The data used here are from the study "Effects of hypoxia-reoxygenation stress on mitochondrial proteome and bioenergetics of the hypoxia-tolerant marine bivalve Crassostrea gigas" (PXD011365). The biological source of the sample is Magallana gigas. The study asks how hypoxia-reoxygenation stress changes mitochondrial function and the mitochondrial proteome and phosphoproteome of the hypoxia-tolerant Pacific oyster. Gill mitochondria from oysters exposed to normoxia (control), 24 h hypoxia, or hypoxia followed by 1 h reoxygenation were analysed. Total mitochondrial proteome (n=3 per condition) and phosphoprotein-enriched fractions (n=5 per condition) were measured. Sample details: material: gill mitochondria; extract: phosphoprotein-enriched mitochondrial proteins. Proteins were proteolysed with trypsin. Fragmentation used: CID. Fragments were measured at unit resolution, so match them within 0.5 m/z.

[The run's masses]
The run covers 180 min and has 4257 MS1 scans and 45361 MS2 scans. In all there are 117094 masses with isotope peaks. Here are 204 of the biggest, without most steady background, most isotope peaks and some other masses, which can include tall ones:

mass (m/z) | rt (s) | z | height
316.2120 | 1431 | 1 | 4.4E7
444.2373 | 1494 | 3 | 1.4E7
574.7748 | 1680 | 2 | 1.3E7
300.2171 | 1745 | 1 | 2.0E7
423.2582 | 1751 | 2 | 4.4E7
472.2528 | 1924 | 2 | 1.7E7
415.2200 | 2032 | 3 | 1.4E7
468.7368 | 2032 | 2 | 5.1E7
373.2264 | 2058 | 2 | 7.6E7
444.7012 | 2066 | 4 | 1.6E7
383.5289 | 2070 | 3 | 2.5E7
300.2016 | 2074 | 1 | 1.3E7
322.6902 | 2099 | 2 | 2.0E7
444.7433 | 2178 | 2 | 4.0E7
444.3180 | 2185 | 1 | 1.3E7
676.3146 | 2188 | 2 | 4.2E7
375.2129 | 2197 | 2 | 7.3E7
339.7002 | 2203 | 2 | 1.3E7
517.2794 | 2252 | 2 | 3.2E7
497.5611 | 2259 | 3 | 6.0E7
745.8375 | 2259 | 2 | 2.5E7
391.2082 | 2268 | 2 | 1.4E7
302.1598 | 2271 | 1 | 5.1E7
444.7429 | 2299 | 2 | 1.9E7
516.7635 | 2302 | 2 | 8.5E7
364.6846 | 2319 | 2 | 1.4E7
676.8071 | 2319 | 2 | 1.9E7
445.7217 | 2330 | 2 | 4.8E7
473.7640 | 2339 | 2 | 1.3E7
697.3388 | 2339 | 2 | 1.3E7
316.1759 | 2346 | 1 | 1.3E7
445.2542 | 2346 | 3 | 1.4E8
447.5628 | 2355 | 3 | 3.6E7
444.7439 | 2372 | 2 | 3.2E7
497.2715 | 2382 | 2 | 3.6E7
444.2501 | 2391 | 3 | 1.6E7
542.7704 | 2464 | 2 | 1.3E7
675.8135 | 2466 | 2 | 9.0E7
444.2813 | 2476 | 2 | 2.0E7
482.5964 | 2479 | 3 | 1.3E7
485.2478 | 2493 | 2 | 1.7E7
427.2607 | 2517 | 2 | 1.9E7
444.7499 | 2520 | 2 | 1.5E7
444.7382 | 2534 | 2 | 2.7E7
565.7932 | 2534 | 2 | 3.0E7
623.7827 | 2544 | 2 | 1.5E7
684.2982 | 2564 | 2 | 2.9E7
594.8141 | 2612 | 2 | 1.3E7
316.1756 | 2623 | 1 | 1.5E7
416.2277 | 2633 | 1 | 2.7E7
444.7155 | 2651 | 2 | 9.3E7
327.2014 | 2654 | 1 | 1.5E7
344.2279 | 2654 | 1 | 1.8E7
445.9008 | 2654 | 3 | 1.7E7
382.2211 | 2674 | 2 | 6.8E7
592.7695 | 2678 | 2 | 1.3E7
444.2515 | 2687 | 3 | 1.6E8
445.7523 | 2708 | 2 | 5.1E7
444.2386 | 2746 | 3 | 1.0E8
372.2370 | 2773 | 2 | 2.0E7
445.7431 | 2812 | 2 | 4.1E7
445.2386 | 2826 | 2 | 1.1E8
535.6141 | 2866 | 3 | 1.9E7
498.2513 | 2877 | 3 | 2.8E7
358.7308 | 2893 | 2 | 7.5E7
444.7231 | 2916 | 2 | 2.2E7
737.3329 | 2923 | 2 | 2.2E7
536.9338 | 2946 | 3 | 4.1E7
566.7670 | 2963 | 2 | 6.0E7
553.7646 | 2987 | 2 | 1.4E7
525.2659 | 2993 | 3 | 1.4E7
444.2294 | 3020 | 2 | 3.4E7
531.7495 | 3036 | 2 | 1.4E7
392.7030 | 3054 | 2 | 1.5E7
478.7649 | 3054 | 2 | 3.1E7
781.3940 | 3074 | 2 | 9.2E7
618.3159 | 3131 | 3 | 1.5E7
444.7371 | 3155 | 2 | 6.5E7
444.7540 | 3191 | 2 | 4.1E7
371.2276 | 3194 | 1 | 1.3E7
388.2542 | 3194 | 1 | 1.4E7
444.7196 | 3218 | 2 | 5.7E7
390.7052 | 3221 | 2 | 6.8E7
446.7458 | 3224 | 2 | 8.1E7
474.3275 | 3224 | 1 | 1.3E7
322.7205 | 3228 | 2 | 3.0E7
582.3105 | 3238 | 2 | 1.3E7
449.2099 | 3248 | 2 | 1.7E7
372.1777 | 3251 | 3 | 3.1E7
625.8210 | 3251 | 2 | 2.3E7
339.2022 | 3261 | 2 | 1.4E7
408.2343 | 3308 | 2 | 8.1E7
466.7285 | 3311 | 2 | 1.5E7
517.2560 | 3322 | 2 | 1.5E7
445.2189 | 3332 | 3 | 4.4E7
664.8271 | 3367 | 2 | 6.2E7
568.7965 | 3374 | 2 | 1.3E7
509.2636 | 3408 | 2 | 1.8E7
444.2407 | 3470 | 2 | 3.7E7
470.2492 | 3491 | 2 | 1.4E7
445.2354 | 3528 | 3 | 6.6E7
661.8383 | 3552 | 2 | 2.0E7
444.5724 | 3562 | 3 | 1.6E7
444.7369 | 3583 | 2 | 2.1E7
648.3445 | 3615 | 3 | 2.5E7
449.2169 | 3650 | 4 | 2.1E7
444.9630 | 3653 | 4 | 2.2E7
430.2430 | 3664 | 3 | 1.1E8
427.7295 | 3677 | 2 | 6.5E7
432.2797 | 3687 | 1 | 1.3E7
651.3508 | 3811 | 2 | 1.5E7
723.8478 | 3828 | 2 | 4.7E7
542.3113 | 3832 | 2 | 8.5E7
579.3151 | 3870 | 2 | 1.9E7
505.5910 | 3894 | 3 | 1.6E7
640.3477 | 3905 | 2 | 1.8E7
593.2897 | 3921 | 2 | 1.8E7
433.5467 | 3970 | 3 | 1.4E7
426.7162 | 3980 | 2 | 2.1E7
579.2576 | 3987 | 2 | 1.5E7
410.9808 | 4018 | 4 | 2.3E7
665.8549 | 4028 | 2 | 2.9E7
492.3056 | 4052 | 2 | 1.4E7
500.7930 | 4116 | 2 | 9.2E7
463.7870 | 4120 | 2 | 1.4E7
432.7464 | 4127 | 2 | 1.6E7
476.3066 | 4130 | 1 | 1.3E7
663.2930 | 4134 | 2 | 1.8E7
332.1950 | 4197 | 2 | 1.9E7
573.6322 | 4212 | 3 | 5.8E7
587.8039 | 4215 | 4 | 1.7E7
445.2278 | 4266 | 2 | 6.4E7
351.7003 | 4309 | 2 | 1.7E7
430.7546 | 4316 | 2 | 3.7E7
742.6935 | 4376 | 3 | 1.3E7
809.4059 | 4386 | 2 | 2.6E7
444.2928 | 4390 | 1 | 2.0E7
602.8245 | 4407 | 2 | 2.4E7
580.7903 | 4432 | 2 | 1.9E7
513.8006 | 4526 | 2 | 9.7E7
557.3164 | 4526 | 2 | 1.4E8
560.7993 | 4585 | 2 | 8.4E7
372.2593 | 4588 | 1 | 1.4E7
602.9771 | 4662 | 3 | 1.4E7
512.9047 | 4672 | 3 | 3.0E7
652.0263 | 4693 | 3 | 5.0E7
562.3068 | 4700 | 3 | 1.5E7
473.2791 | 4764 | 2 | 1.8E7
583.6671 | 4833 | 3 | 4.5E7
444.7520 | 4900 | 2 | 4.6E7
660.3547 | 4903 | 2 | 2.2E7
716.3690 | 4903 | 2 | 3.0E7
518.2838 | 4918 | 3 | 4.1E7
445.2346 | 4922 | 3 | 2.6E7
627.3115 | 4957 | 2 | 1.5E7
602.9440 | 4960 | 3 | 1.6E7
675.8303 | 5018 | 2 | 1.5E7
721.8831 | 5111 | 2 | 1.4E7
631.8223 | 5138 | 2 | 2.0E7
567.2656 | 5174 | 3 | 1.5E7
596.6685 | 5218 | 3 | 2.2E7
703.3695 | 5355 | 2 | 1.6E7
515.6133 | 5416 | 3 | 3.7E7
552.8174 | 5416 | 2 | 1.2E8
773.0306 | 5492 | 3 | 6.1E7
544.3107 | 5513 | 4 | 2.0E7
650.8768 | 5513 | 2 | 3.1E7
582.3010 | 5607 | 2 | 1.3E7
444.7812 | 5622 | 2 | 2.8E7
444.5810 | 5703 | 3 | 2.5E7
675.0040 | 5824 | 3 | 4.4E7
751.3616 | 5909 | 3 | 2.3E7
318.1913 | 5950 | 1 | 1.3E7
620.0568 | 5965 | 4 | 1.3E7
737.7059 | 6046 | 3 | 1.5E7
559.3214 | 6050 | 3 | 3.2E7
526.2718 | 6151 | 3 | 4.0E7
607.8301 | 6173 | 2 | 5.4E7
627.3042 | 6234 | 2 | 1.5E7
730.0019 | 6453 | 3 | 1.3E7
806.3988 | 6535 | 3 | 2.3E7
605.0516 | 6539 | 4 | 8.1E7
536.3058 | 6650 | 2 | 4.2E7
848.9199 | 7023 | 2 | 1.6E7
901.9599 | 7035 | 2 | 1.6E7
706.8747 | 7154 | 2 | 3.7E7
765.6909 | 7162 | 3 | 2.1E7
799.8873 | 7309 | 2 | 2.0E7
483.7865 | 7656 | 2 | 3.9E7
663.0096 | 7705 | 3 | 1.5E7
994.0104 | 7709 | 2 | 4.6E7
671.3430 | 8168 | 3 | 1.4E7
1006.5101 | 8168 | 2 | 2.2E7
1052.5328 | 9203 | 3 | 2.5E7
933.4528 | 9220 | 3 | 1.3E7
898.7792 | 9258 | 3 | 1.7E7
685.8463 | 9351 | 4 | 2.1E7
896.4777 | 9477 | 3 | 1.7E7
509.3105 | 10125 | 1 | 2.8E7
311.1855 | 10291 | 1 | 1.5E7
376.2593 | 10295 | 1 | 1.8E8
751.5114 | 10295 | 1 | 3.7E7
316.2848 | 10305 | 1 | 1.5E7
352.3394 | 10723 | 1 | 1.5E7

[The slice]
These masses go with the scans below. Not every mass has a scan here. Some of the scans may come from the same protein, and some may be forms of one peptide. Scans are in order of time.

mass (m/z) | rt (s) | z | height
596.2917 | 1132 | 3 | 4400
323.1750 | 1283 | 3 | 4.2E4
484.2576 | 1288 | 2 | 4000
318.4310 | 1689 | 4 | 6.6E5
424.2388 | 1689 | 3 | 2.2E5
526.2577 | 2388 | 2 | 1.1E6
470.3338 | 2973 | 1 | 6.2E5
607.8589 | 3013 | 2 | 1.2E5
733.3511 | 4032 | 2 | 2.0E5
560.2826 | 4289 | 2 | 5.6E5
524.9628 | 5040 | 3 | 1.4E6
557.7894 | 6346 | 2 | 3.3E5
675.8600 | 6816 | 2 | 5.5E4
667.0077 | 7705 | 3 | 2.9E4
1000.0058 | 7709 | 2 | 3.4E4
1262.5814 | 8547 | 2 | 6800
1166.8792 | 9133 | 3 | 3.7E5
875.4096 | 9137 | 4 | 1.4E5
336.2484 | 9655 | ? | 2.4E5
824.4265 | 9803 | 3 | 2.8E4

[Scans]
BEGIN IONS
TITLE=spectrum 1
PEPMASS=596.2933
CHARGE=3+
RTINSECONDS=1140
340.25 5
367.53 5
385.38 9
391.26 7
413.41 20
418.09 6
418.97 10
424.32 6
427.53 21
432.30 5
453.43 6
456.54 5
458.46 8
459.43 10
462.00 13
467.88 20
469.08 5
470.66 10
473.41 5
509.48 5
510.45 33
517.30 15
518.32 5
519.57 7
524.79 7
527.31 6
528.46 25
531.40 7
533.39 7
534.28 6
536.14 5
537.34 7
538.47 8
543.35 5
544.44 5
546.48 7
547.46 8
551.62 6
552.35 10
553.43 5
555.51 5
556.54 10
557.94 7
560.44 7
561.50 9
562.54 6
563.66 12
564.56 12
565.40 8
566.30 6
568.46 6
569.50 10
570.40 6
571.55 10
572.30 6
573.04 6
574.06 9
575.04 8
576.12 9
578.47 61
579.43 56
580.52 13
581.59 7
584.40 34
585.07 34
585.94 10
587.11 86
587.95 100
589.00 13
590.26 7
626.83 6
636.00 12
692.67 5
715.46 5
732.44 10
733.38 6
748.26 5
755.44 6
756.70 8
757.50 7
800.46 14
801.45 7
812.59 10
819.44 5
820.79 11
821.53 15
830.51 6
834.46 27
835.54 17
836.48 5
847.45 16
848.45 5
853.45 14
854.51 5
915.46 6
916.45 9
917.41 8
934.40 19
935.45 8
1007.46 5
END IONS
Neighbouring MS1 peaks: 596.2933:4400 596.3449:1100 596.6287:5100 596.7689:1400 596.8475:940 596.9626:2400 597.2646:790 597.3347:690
Proposed peptide: TPLRGDNVSDSQNQQK (high, 99%)
Protein: Importin N-terminal domain-containing protein (A0A8W8MCU3, Magallana gigas)
Fragment annotation: 427.53 b8(2+), 467.88 y8(2+), 470.66 b9(2+), 517.30 y4, 518.32 y4 iso1, 528.46 b10(2+), 636.00 b12(2+), 732.44 y6, 733.38 y6 iso1, 820.79 b15(2+), 847.45 y7, 848.45 y7 iso1, 853.45 b8, 854.51 b8 iso1, 916.45 y8-H2O, 934.40 y8, 935.45 y8 iso1

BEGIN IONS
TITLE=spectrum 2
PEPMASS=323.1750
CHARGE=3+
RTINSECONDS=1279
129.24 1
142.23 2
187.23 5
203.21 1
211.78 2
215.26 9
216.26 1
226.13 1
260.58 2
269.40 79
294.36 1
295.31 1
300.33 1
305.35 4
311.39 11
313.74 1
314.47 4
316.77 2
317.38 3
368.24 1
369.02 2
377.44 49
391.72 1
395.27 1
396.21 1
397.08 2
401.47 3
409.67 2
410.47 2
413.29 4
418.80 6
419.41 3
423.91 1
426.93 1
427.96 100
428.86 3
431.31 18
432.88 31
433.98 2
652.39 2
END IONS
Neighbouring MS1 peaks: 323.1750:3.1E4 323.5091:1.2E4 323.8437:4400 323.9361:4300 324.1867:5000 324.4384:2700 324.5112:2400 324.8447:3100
Proposed peptide: ITTDDKFK (high, 99%)
Protein: Pyruvate kinase (A0A8W8NSF6, Magallana gigas)
Fragment annotation: 187.23 a2, 211.78 y3(2+), 215.26 b2, 269.40 y4(2+), 317.38 prec-H2O(3+), 377.44 y6(2+), 413.29 b4-H2O, 418.80 y7-H2O(2+), 427.96 y7(2+), 431.31 b4

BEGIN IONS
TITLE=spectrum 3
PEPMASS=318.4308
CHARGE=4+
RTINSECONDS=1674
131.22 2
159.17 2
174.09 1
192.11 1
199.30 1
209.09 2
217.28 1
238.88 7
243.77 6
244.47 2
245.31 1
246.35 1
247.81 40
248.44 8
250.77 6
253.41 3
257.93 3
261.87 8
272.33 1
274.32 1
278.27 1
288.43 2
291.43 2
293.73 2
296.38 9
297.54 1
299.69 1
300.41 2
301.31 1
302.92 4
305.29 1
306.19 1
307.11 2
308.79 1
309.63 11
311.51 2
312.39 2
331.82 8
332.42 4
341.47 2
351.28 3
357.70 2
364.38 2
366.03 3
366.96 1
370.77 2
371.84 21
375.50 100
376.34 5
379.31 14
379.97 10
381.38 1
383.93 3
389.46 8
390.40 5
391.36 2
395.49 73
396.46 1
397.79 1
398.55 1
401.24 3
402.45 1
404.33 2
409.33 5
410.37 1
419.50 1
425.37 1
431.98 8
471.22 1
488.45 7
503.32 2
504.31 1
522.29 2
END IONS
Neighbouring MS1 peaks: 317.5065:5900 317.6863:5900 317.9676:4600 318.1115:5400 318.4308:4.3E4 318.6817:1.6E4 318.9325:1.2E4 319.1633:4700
Proposed peptide: SAHLISAYRPR (high, 99%)
Protein: Pyruvate kinase (A0A8W8NSF6, Magallana gigas)
Fragment annotation: 371.84 y9(3+), 375.50 y6(2+), 395.49 y10(3+), 409.33 b4, 410.37 b4 iso1, 488.45 y8(2+), 522.29 b5

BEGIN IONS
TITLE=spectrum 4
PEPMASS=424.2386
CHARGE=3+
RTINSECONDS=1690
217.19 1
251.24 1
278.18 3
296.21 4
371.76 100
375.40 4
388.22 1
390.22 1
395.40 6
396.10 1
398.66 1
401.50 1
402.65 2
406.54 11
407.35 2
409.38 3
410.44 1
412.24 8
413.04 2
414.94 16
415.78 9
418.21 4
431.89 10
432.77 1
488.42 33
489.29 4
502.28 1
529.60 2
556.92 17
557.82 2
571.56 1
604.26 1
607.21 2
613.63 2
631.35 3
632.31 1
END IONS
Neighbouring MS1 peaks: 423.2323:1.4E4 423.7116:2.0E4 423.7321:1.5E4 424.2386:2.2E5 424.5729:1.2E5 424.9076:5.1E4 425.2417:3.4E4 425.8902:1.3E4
Same neutral mass as scan 3, at another charge and at about the same time. The peaks in common include that scan's b4, y6(2+), y8(2+), y9(3+) and y10(3+).
Proposed peptide: SAHLISAYRPR (fairly high, 90%)
Protein: Pyruvate kinase (A0A8W8NSF6, Magallana gigas)
Fragment annotation: 278.18 b3-H2O, 371.76 y9(3+), 375.40 y6(2+), 395.40 y10(3+), 409.38 b4, 410.44 b4 iso1, 431.89 y7(2+), 488.42 y8(2+), 556.92 y9(2+)

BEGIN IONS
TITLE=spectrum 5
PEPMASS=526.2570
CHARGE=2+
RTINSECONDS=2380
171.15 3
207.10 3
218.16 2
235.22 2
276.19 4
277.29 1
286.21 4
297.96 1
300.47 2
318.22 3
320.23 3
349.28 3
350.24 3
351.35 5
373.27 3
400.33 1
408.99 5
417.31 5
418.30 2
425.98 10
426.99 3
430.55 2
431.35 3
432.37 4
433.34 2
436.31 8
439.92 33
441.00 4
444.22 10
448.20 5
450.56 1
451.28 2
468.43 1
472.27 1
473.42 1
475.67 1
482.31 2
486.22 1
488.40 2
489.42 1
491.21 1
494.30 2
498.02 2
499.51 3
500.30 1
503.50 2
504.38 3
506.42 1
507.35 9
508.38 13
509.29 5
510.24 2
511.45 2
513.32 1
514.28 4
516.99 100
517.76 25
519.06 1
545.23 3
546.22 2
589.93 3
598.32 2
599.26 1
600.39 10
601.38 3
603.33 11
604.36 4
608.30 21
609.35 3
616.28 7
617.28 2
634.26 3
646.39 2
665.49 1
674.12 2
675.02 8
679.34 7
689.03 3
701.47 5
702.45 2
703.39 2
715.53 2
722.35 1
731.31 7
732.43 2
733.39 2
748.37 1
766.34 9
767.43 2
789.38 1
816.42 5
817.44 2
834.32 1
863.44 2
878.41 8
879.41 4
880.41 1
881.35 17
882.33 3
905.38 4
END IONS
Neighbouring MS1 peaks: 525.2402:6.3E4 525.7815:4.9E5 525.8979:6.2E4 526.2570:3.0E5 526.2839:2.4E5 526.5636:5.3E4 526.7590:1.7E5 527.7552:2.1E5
Proposed peptide: GLDSATASMAK (high, 99%)
Protein: Long-chain specific acyl-CoA dehydrogenase, mitochondrial (CGI_10028471, K1RDF6, Magallana gigas)
Fragment annotation: 171.15 b2, 286.21 b3, 349.28 y3, 373.27 b4, 436.31 y4, 444.22 b5, 507.35 y5, 516.99 prec-H2O(2+), 545.23 b6, 598.32 b7-H2O, 608.30 y6, 609.35 y6 iso1, 616.28 b7, 617.28 b7 iso1, 679.34 y7, 766.34 y8, 767.43 y8 iso1, 816.42 b9-H2O, 817.44 b9-H2O iso1, 863.44 y9-H2O, 881.35 y9, 882.33 y9 iso1, 905.38 b10

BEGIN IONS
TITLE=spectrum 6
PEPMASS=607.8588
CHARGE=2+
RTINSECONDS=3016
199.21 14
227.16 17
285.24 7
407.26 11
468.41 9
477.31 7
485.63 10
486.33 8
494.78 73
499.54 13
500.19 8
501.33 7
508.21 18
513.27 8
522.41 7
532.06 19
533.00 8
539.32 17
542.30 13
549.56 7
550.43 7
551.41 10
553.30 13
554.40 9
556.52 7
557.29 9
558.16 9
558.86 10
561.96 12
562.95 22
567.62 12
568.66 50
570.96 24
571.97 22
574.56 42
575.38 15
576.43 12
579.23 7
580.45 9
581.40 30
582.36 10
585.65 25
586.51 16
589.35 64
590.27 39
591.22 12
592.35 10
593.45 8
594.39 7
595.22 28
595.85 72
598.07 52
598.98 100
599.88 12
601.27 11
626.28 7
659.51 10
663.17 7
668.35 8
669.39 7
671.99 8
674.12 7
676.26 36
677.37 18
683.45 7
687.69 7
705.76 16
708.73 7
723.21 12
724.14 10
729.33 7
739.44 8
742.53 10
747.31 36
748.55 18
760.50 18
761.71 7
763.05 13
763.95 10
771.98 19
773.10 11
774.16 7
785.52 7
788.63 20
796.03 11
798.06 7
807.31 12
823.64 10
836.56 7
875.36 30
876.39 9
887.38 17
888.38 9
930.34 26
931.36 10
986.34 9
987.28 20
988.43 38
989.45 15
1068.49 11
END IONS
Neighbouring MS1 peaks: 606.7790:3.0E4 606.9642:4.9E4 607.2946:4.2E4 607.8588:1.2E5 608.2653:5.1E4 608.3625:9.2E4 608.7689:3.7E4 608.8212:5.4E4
Proposed peptide: IILQASGGTNIK (high, 99%)
Protein: Omega-crystallin (CGI_10026867, K1QVG5, Magallana gigas)
Fragment annotation: 227.16 b2, 494.78 y10(2+), 539.32 b5, 551.41 y11(2+), 589.35 y6, 598.98 prec-H2O(2+), 626.28 b6, 676.26 y7, 677.37 y7 iso1, 683.45 b7, 729.33 y8-H2O, 747.31 y8, 875.36 y9, 876.39 y9 iso1, 988.43 y10, 989.45 y10 iso1, 1068.49 b11

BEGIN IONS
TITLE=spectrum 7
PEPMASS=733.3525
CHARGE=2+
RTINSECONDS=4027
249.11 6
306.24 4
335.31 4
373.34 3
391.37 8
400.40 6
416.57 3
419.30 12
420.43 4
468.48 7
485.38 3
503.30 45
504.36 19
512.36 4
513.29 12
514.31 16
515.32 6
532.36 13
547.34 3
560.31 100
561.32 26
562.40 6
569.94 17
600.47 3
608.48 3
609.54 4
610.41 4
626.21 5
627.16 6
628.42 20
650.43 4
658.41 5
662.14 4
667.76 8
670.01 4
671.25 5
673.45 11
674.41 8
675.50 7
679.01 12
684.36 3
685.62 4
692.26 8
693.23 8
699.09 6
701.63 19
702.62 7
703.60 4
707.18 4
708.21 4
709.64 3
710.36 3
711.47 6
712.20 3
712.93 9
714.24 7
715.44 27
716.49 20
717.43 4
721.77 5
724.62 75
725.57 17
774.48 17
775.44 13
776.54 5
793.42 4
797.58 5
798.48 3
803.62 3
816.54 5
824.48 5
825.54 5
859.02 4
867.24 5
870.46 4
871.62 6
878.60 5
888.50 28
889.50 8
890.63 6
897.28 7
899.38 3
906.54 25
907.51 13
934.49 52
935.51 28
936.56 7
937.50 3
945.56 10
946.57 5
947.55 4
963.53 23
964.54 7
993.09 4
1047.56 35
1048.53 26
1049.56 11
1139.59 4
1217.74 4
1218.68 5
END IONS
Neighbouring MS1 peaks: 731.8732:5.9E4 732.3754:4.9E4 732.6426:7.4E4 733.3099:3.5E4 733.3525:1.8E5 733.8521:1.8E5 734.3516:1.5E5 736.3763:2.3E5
Proposed peptide: M[+15.9949]TGIIC[+57.0215]TIGPAC[+57.0215]R (high, 99%)
Protein: Pyruvate kinase (A0A8W8NSF6, Magallana gigas)
Fragment annotation: 249.11 b2, 306.24 b3, 335.31 y2, 419.30 b4, 420.43 b4 iso1, 485.38 y4-H2O, 503.30 y4, 514.31 b5-H2O, 515.32 b5-H2O iso1, 532.36 b5, 560.31 y5, 561.32 y5 iso1, 673.45 y6, 724.62 prec-H2O(2+), 774.48 y7, 793.42 b7, 888.50 b8-H2O, 889.50 b8-H2O iso1, 906.54 b8, 907.51 b8 iso1, 934.49 y8, 935.51 y8 iso1, 945.56 b9-H2O, 946.57 b9-H2O iso1, 963.53 b9, 964.54 b9 iso1, 1047.56 y9, 1048.53 y9 iso1, 1217.74 y11

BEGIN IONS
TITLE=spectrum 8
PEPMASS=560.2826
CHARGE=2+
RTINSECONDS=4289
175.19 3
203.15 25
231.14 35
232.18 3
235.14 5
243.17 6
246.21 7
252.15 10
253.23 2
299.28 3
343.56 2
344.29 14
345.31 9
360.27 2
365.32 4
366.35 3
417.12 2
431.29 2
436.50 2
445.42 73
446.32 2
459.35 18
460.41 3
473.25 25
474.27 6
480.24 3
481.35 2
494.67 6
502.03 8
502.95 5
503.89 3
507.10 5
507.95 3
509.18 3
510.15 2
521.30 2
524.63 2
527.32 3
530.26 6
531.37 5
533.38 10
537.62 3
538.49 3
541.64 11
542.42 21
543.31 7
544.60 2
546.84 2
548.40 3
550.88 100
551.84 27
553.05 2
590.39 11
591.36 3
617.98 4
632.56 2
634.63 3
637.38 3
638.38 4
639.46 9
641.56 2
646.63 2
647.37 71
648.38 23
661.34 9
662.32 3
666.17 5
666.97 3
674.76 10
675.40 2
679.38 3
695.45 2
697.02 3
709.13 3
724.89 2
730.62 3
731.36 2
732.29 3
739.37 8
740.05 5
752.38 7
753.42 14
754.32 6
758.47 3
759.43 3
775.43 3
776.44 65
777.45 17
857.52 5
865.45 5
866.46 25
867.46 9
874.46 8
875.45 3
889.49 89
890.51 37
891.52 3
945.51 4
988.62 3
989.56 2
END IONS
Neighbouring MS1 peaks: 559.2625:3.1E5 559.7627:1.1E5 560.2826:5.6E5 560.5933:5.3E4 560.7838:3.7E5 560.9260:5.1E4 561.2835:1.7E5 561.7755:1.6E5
Proposed peptide: MVIEGMNVAR (fairly high, 90%)
Protein: Pyruvate kinase (A0A8W8NSF6, Magallana gigas)
Fragment annotation: 175.19 y1, 203.15 a2, 231.14 b2, 246.21 y2, 344.29 b3, 345.31 y3, 445.42 y8(2+), 459.35 y4, 460.41 y4 iso1, 473.25 b4, 474.27 b4 iso1, 530.26 b5, 550.88 prec-H2O(2+), 590.39 y5, 591.36 y5 iso1, 647.37 y6, 648.38 y6 iso1, 661.34 b6, 662.32 b6 iso1, 759.43 y7-NH3, 775.43 b7, 776.44 y7, 777.45 y7 iso1, 857.52 b8-NH3, 874.46 b8, 875.45 b8 iso1, 889.49 y8, 890.51 y8 iso1, 945.51 b9, 988.62 y9, 989.56 y9 iso1

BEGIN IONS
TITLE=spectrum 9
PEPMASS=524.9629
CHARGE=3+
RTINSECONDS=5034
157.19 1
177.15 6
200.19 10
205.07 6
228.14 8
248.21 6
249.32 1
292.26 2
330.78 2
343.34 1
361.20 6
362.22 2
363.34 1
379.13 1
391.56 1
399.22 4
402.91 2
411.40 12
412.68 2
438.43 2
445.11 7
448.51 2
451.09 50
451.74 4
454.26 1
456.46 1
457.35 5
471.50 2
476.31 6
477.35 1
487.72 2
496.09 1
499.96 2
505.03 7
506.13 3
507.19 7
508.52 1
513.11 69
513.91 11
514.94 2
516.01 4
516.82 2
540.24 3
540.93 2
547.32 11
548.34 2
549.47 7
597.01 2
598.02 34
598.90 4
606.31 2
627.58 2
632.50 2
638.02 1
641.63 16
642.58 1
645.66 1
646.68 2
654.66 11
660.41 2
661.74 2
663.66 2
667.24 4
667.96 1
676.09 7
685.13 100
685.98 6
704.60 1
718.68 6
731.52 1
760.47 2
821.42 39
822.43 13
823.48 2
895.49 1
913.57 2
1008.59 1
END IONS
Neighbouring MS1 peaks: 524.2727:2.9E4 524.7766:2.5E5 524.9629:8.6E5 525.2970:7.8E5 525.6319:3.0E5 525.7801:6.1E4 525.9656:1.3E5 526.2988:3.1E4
Proposed peptide: GFSSPRPLAIALDTK (high, 99%)
Protein: Pyruvate kinase (A0A8W8NSF6, Magallana gigas)
Fragment annotation: 177.15 a2, 205.07 b2, 248.21 y2, 330.78 y6(2+), 361.20 b4-H2O, 362.22 b4-H2O iso1, 547.32 y5, 548.34 y5 iso1, 598.02 y11(2+), 641.63 y12(2+), 654.66 b13-H2O(2+), 660.41 y6, 685.13 y13(2+)

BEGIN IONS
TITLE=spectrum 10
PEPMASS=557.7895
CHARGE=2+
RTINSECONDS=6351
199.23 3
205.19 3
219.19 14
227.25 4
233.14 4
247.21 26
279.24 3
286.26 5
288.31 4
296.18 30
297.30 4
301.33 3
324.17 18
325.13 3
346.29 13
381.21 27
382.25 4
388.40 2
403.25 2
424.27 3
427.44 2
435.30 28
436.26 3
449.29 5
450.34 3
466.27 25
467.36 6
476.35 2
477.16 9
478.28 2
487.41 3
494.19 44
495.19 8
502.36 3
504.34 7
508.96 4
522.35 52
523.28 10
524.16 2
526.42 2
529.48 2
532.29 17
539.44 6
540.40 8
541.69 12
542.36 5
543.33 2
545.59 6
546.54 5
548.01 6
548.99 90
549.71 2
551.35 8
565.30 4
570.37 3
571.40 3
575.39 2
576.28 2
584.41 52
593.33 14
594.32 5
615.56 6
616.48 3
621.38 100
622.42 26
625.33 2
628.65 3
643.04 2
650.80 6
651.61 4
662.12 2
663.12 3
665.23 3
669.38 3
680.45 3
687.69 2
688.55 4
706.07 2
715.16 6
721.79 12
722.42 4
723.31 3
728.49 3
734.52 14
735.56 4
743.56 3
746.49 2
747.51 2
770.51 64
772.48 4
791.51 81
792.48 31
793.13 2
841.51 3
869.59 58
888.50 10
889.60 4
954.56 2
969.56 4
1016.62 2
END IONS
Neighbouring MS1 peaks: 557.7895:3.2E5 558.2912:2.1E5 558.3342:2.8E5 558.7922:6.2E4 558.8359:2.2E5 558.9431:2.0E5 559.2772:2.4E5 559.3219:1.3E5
Proposed peptide: C[+57.0215]YGIVSFLR (high, 99%)
Protein: NADH dehydrogenase (Ubiquinone) complex I, assembly factor 6 (A0A8W8KC76, Magallana gigas)
Fragment annotation: 288.31 y2, 296.18 a2, 324.17 b2, 381.21 b3, 382.25 b3 iso1, 435.30 y3, 436.26 y3 iso1, 466.27 a4, 494.19 b4, 495.19 b4 iso1, 504.34 y4-H2O, 522.35 y4, 523.28 y4 iso1, 548.99 prec-H2O(2+), 575.39 b5-H2O, 593.33 b5, 594.32 b5 iso1, 621.38 y5, 622.42 y5 iso1, 680.45 b6, 734.52 y6, 735.56 y6 iso1, 791.51 y7, 792.48 y7 iso1, 954.56 y8

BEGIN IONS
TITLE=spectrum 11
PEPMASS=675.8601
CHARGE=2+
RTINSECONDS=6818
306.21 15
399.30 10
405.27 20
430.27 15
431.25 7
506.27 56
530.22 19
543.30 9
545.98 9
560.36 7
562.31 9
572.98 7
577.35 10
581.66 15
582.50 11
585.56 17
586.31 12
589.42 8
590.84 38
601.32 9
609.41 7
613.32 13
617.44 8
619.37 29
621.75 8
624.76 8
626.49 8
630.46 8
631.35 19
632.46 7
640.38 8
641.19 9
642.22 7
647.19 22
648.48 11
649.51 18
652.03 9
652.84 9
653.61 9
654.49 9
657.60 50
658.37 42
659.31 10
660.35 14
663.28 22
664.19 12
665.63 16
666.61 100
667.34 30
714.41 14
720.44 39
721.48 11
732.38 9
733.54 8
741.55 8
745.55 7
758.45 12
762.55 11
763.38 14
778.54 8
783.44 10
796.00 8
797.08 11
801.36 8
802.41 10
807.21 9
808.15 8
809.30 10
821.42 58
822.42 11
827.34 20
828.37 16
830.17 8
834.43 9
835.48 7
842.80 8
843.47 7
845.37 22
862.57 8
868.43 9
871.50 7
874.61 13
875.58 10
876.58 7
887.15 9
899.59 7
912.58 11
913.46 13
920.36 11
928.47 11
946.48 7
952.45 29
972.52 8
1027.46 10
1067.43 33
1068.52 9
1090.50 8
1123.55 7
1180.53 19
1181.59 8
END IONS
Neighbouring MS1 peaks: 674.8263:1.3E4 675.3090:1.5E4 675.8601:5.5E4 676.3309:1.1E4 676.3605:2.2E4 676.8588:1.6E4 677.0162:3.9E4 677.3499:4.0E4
Proposed peptide: VALDMTTLTVMR (high, 99%)
Protein: AAA+ ATPase domain-containing protein (A0A8W8IDQ0, Magallana gigas)
Fragment annotation: 306.21 y2, 399.30 b4, 405.27 y3, 506.27 y4, 530.22 b5, 590.84 y10(2+), 601.32 y5-H2O, 613.32 b6-H2O, 619.37 y5, 626.49 y11(2+), 631.35 b6, 632.46 b6 iso1, 666.61 prec-H2O(2+), 714.41 b7-H2O, 720.44 y6, 721.48 y6 iso1, 732.38 b7, 821.42 y7, 822.42 y7 iso1, 827.34 b8-H2O, 845.37 b8, 928.47 b9-H2O, 946.48 b9, 952.45 y8, 1027.46 b10-H2O, 1067.43 y9, 1068.52 y9 iso1, 1180.53 y10, 1181.59 y10 iso1

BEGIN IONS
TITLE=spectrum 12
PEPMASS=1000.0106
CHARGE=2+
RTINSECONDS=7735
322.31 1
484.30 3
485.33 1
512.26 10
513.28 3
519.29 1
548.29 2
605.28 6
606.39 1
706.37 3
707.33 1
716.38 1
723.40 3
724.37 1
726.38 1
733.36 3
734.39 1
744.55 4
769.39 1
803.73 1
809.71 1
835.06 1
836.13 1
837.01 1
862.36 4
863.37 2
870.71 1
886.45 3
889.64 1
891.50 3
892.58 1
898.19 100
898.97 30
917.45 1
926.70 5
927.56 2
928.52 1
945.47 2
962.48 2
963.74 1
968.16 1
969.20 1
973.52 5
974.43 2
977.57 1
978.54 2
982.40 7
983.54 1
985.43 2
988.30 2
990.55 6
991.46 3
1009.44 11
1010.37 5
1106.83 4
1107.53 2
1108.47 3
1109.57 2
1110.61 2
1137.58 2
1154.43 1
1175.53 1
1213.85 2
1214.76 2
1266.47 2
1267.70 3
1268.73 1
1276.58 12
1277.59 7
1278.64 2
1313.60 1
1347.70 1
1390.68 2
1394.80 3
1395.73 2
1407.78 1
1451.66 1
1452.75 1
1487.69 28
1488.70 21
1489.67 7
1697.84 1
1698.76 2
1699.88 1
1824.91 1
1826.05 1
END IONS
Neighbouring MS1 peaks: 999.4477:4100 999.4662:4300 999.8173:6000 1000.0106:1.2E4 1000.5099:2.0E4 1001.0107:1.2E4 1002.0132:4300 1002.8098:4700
Proposed peptide: FGPPLPNPAVFEQGPEFR (high, 99%)
Protein: Rap-GAP domain-containing protein (A0A8W8KM41, Magallana gigas)
Fragment annotation: 484.30 a5, 512.26 b5, 513.28 b5 iso1, 548.29 y4, 605.28 y5, 606.39 y5 iso1, 706.37 b7-NH3, 707.33 b7-NH3 iso1, 723.40 b7, 724.37 b7 iso1, 733.36 y6, 734.39 y6 iso1, 744.55 y13(2+), 862.36 y7, 863.37 y7 iso1, 891.50 b9, 892.58 b9 iso1, 898.19 y16(2+), 926.70 y17(2+), 973.52 b10-NH3, 974.43 b10-NH3 iso1, 990.55 b10, 1009.44 y8, 1010.37 y8 iso1, 1108.47 y9, 1109.57 y9 iso1, 1137.58 b11, 1276.58 y11, 1277.59 y11 iso1, 1394.80 b13, 1395.73 b13 iso1, 1487.69 y13, 1488.70 y13 iso1

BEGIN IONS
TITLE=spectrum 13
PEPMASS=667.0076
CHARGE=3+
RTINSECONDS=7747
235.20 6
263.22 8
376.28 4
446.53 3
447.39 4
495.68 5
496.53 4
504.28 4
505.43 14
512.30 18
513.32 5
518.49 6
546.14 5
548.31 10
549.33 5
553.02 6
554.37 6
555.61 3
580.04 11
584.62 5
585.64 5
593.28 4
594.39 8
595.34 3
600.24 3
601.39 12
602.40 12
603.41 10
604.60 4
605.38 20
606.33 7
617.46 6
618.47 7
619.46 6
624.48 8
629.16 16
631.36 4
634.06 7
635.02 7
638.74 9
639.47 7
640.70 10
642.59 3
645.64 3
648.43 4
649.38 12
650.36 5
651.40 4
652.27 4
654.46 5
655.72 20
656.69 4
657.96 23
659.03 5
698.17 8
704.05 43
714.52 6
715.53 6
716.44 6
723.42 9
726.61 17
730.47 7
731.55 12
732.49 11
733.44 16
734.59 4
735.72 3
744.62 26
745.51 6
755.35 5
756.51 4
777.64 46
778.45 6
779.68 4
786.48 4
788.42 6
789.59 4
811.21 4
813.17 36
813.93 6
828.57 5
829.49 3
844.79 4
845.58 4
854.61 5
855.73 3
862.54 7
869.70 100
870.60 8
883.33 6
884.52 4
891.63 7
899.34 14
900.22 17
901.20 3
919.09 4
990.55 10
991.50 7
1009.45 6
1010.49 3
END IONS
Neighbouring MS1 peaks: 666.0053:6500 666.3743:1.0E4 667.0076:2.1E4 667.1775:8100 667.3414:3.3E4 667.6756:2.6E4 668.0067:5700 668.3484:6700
The same neutral mass as scan 12, in a different charge state and at about the same time. Shared peaks include that scan's b5, b7, b10, y4, y5, y6, y8 and y13(2+).
Proposed peptide: FGPPLPNPAVFEQGPEFR (fairly high, 90%)
Protein: Rap-GAP domain-containing protein (A0A8W8KM41, Magallana gigas)
Fragment annotation: 505.43 y8(2+), 512.30 b5, 513.32 b5 iso1, 548.31 y4, 605.38 y5, 606.33 y5 iso1, 638.74 y11(2+), 723.42 b7, 726.61 b14(2+), 733.44 y6, 734.59 y6 iso1, 744.62 y13(2+), 990.55 b10, 1009.45 y8, 1010.49 y8 iso1

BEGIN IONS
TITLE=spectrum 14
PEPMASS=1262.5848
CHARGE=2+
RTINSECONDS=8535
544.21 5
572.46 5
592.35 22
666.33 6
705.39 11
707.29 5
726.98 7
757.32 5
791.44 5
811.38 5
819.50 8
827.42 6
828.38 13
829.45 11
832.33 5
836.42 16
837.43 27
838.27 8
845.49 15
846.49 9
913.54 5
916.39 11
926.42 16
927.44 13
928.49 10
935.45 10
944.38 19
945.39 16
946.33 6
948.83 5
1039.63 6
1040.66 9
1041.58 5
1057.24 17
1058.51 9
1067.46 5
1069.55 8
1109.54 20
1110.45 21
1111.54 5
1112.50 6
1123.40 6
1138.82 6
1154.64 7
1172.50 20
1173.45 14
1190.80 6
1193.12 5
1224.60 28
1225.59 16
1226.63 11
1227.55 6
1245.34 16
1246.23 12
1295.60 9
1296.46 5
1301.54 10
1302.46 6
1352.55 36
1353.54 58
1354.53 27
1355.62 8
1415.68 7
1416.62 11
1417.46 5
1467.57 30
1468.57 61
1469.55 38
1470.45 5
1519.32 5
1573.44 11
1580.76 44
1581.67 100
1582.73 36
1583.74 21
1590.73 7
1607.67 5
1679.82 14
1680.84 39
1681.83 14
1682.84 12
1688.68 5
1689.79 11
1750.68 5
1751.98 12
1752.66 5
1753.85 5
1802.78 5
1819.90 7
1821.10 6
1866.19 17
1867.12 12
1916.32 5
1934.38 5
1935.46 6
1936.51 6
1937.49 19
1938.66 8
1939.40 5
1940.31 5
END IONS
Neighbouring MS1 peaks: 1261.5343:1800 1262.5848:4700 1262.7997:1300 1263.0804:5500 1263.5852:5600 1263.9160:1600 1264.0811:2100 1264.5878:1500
Proposed peptide: AESSDVANAVLDGADC[+71.0371]VMLSGETAK (fairly high, 90%)
Protein: Pyruvate kinase (A0A8W8NSF6, Magallana gigas)
Fragment annotation: 592.35 y6, 705.39 y7, 757.32 b8-NH3, 827.42 b9-H2O, 828.38 b9-NH3, 836.42 y8, 916.39 a10, 926.42 b10-H2O, 935.45 y9, 944.38 b10, 1109.54 y10, 1154.64 b12-H2O, 1172.50 b12, 1173.45 b12 iso1, 1224.60 y11, 1225.59 y11 iso1, 1295.60 y12, 1296.46 y12 iso1, 1352.55 y13, 1415.68 b15, 1467.57 y14, 1580.76 y15, 1679.82 y16, 1688.68 b17, 1750.68 y17, 1802.78 b18-NH3

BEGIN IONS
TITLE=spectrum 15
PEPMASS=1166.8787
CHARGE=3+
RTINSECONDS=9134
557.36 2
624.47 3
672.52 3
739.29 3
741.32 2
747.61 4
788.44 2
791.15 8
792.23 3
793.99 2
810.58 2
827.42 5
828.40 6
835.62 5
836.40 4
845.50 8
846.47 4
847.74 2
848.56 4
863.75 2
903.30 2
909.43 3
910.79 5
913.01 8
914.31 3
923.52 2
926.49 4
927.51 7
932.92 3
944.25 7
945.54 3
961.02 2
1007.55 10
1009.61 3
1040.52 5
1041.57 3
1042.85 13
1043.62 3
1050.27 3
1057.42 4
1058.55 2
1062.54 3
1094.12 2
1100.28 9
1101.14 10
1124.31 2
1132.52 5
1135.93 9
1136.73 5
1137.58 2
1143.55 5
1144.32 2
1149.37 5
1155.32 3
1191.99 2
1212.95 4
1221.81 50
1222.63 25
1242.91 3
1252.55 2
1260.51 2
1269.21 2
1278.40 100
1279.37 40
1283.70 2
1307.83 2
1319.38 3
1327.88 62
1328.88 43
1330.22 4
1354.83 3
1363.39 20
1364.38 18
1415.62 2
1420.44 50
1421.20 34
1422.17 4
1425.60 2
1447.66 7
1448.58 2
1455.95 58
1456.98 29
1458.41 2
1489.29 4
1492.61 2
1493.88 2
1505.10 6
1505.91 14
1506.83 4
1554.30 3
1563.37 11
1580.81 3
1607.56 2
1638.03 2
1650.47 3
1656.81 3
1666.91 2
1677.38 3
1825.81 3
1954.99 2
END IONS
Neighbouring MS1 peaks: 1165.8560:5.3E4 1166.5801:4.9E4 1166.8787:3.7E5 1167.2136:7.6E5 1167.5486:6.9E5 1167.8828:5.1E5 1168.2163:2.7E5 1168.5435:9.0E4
Proposed peptide: AESSDVANAVLDGADC[+57.0215]VMLSGETAKGDYPLESVK (high, 99%)
Protein: Pyruvate kinase (A0A8W8NSF6, Magallana gigas)
Fragment annotation: 672.52 y6, 791.15 y15(2+), 827.42 b9-H2O, 828.40 b9-NH3, 835.62 y7, 845.50 b9, 846.47 b9 iso1, 913.01 y17(2+), 926.49 b10-H2O, 927.51 b10-NH3, 1007.55 y9, 1040.52 b11-NH3, 1041.57 b11-NH3 iso1, 1042.85 y19(2+), 1100.28 y20(2+), 1135.93 y21(2+), 1221.81 y23(2+), 1278.40 y24(2+), 1307.83 y12, 1327.88 y25(2+), 1363.39 y26(2+), 1415.62 b15, 1420.44 y27(2+), 1455.95 y28(2+), 1493.88 y14, 1580.81 y15

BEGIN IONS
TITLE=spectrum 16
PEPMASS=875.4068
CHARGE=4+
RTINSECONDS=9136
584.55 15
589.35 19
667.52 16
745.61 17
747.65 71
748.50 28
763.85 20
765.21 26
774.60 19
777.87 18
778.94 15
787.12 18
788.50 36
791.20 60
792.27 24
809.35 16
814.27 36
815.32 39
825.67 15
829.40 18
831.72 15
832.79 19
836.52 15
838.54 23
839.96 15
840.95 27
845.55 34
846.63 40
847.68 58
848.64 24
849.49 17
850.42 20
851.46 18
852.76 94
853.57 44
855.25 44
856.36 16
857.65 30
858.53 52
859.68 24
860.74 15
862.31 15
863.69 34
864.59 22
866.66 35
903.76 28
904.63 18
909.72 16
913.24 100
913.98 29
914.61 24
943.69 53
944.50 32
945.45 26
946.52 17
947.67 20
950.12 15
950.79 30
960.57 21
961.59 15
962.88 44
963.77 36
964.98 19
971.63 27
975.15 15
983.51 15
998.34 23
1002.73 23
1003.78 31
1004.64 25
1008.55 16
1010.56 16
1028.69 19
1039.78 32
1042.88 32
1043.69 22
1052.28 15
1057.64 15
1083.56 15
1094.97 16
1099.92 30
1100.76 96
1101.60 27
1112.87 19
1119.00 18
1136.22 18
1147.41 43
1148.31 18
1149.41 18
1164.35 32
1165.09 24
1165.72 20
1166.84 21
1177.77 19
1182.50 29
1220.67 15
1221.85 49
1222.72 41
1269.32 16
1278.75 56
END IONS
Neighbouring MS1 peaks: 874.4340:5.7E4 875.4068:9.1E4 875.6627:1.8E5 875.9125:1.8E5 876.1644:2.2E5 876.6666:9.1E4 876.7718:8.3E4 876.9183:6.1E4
Same neutral mass as scan 15, in a different charge state and at about the same time. The peaks in common include scan 15's b9, y17(2+), y19(2+), y20(2+) and y23(2+).
Proposed peptide: AESSDVANAVLDGADC[+57.0215]VMLSGETAKGDYPLESVK (fairly high, 90%)
Protein: Pyruvate kinase (A0A8W8NSF6, Magallana gigas)
Fragment annotation: 589.35 b6, 845.55 b9, 913.24 y17(2+), 962.88 y18(2+), 1003.78 b20(2+) or y29(3+), 1042.88 y19(2+), 1057.64 b11, 1099.92 y20(2+), 1147.41 b23(2+), 1164.35 y22(2+), 1182.50 b24(2+), 1221.85 y23(2+)

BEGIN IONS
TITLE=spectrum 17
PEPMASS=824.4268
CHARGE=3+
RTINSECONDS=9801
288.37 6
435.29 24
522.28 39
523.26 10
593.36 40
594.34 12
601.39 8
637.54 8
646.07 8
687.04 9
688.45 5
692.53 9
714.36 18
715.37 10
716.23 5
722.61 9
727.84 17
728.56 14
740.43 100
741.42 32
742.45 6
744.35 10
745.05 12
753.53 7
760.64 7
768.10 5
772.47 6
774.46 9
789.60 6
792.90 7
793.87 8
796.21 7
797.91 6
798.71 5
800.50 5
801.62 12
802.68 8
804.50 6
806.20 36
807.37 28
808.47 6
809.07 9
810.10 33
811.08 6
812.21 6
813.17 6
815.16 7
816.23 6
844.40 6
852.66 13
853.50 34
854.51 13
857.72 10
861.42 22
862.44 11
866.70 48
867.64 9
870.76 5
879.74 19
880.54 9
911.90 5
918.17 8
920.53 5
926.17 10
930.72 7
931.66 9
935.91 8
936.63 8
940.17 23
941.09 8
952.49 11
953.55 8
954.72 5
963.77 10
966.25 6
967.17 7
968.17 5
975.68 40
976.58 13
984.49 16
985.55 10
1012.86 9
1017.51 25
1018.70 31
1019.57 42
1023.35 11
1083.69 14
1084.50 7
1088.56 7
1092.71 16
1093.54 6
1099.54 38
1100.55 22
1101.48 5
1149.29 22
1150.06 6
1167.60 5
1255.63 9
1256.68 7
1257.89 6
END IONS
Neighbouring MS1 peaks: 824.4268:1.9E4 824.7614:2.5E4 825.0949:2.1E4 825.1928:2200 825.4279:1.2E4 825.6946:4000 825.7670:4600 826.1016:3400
Proposed peptide: DKEDLLFGVAQGVDMIFASFIR (high, 99%)
Protein: Pyruvate kinase (A0A8W8NSF6, Magallana gigas)
Fragment annotation: 435.29 y3, 522.28 y4, 523.26 y4 iso1, 593.36 y5, 594.34 y5 iso1, 601.39 b5, 637.54 b12(2+), 687.04 b13(2+), 692.53 y12(2+), 714.36 b6, 715.37 b6 iso1, 727.84 y13(2+), 740.43 y6, 741.42 y6 iso1, 744.35 b14(2+), 806.20 y15(2+), 810.10 b15(2+), 844.40 b7-NH3, 853.50 y7, 854.51 y7 iso1, 861.42 b7, 862.44 b7 iso1, 866.70 b16(2+), 879.74 y16(2+), 935.91 y17(2+), 940.17 b17(2+), 975.68 b18(2+), 984.49 y8, 985.55 y8 iso1, 1017.51 b9, 1018.70 b19(2+), 1083.69 b20-H2O(2+), 1088.56 b10, 1092.71 b20(2+), 1099.54 y9, 1100.55 y9 iso1, 1149.29 b21(2+), 1255.63 y11, 1256.68 y11 iso1

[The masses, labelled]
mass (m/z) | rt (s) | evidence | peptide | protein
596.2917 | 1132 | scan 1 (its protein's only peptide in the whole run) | TPLRGDNVSDSQNQQK | Importin N-terminal domain-containing protein (A0A8W8MCU3) (rests on one peptide)
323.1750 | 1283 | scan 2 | ITTDDKFK | Pyruvate kinase (A0A8W8NSF6)
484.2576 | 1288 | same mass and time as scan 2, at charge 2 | ITTDDKFK | Pyruvate kinase (A0A8W8NSF6)
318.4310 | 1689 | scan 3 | SAHLISAYRPR | Pyruvate kinase (A0A8W8NSF6)
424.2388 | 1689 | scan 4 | SAHLISAYRPR | Pyruvate kinase (A0A8W8NSF6)
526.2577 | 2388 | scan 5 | GLDSATASMAK | Long-chain specific acyl-CoA dehydrogenase, mitochondrial (K1RDF6)
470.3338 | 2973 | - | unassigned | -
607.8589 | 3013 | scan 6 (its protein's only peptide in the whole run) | IILQASGGTNIK | Omega-crystallin (K1QVG5) (rests on one peptide)
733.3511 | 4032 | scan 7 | M[+15.9949]TGIIC[+57.0215]TIGPAC[+57.0215]R | Pyruvate kinase (A0A8W8NSF6)
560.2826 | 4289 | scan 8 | MVIEGMNVAR | Pyruvate kinase (A0A8W8NSF6)
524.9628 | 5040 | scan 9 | GFSSPRPLAIALDTK | Pyruvate kinase (A0A8W8NSF6)
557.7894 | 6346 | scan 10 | C[+57.0215]YGIVSFLR | NADH dehydrogenase (Ubiquinone) complex I, assembly factor 6 (A0A8W8KC76)
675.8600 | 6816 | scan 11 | VALDMTTLTVMR | AAA+ ATPase domain-containing protein (A0A8W8IDQ0)
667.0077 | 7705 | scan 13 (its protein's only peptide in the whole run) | FGPPLPNPAVFEQGPEFR | Rap-GAP domain-containing protein (A0A8W8KM41) (rests on one peptide)
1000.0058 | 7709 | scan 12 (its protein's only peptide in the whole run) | FGPPLPNPAVFEQGPEFR | Rap-GAP domain-containing protein (A0A8W8KM41) (rests on one peptide)
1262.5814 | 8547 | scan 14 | AESSDVANAVLDGADC[+71.0371]VMLSGETAK | Pyruvate kinase (A0A8W8NSF6)
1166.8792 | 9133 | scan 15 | AESSDVANAVLDGADC[+57.0215]VMLSGETAKGDYPLESVK | Pyruvate kinase (A0A8W8NSF6)
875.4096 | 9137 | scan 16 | AESSDVANAVLDGADC[+57.0215]VMLSGETAKGDYPLESVK | Pyruvate kinase (A0A8W8NSF6)
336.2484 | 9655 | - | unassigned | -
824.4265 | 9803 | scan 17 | DKEDLLFGVAQGVDMIFASFIR | Pyruvate kinase (A0A8W8NSF6)

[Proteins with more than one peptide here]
- Scans 2, 3, 4, 7, 8, 9, 14, 15, 16 and 17: 8 peptides of Pyruvate kinase (A0A8W8NSF6, Magallana gigas). These scans cover residues 199-211, 219-228, 252-266, 293-300, 376-397, 494-527 and 588-598 of its 732 residues.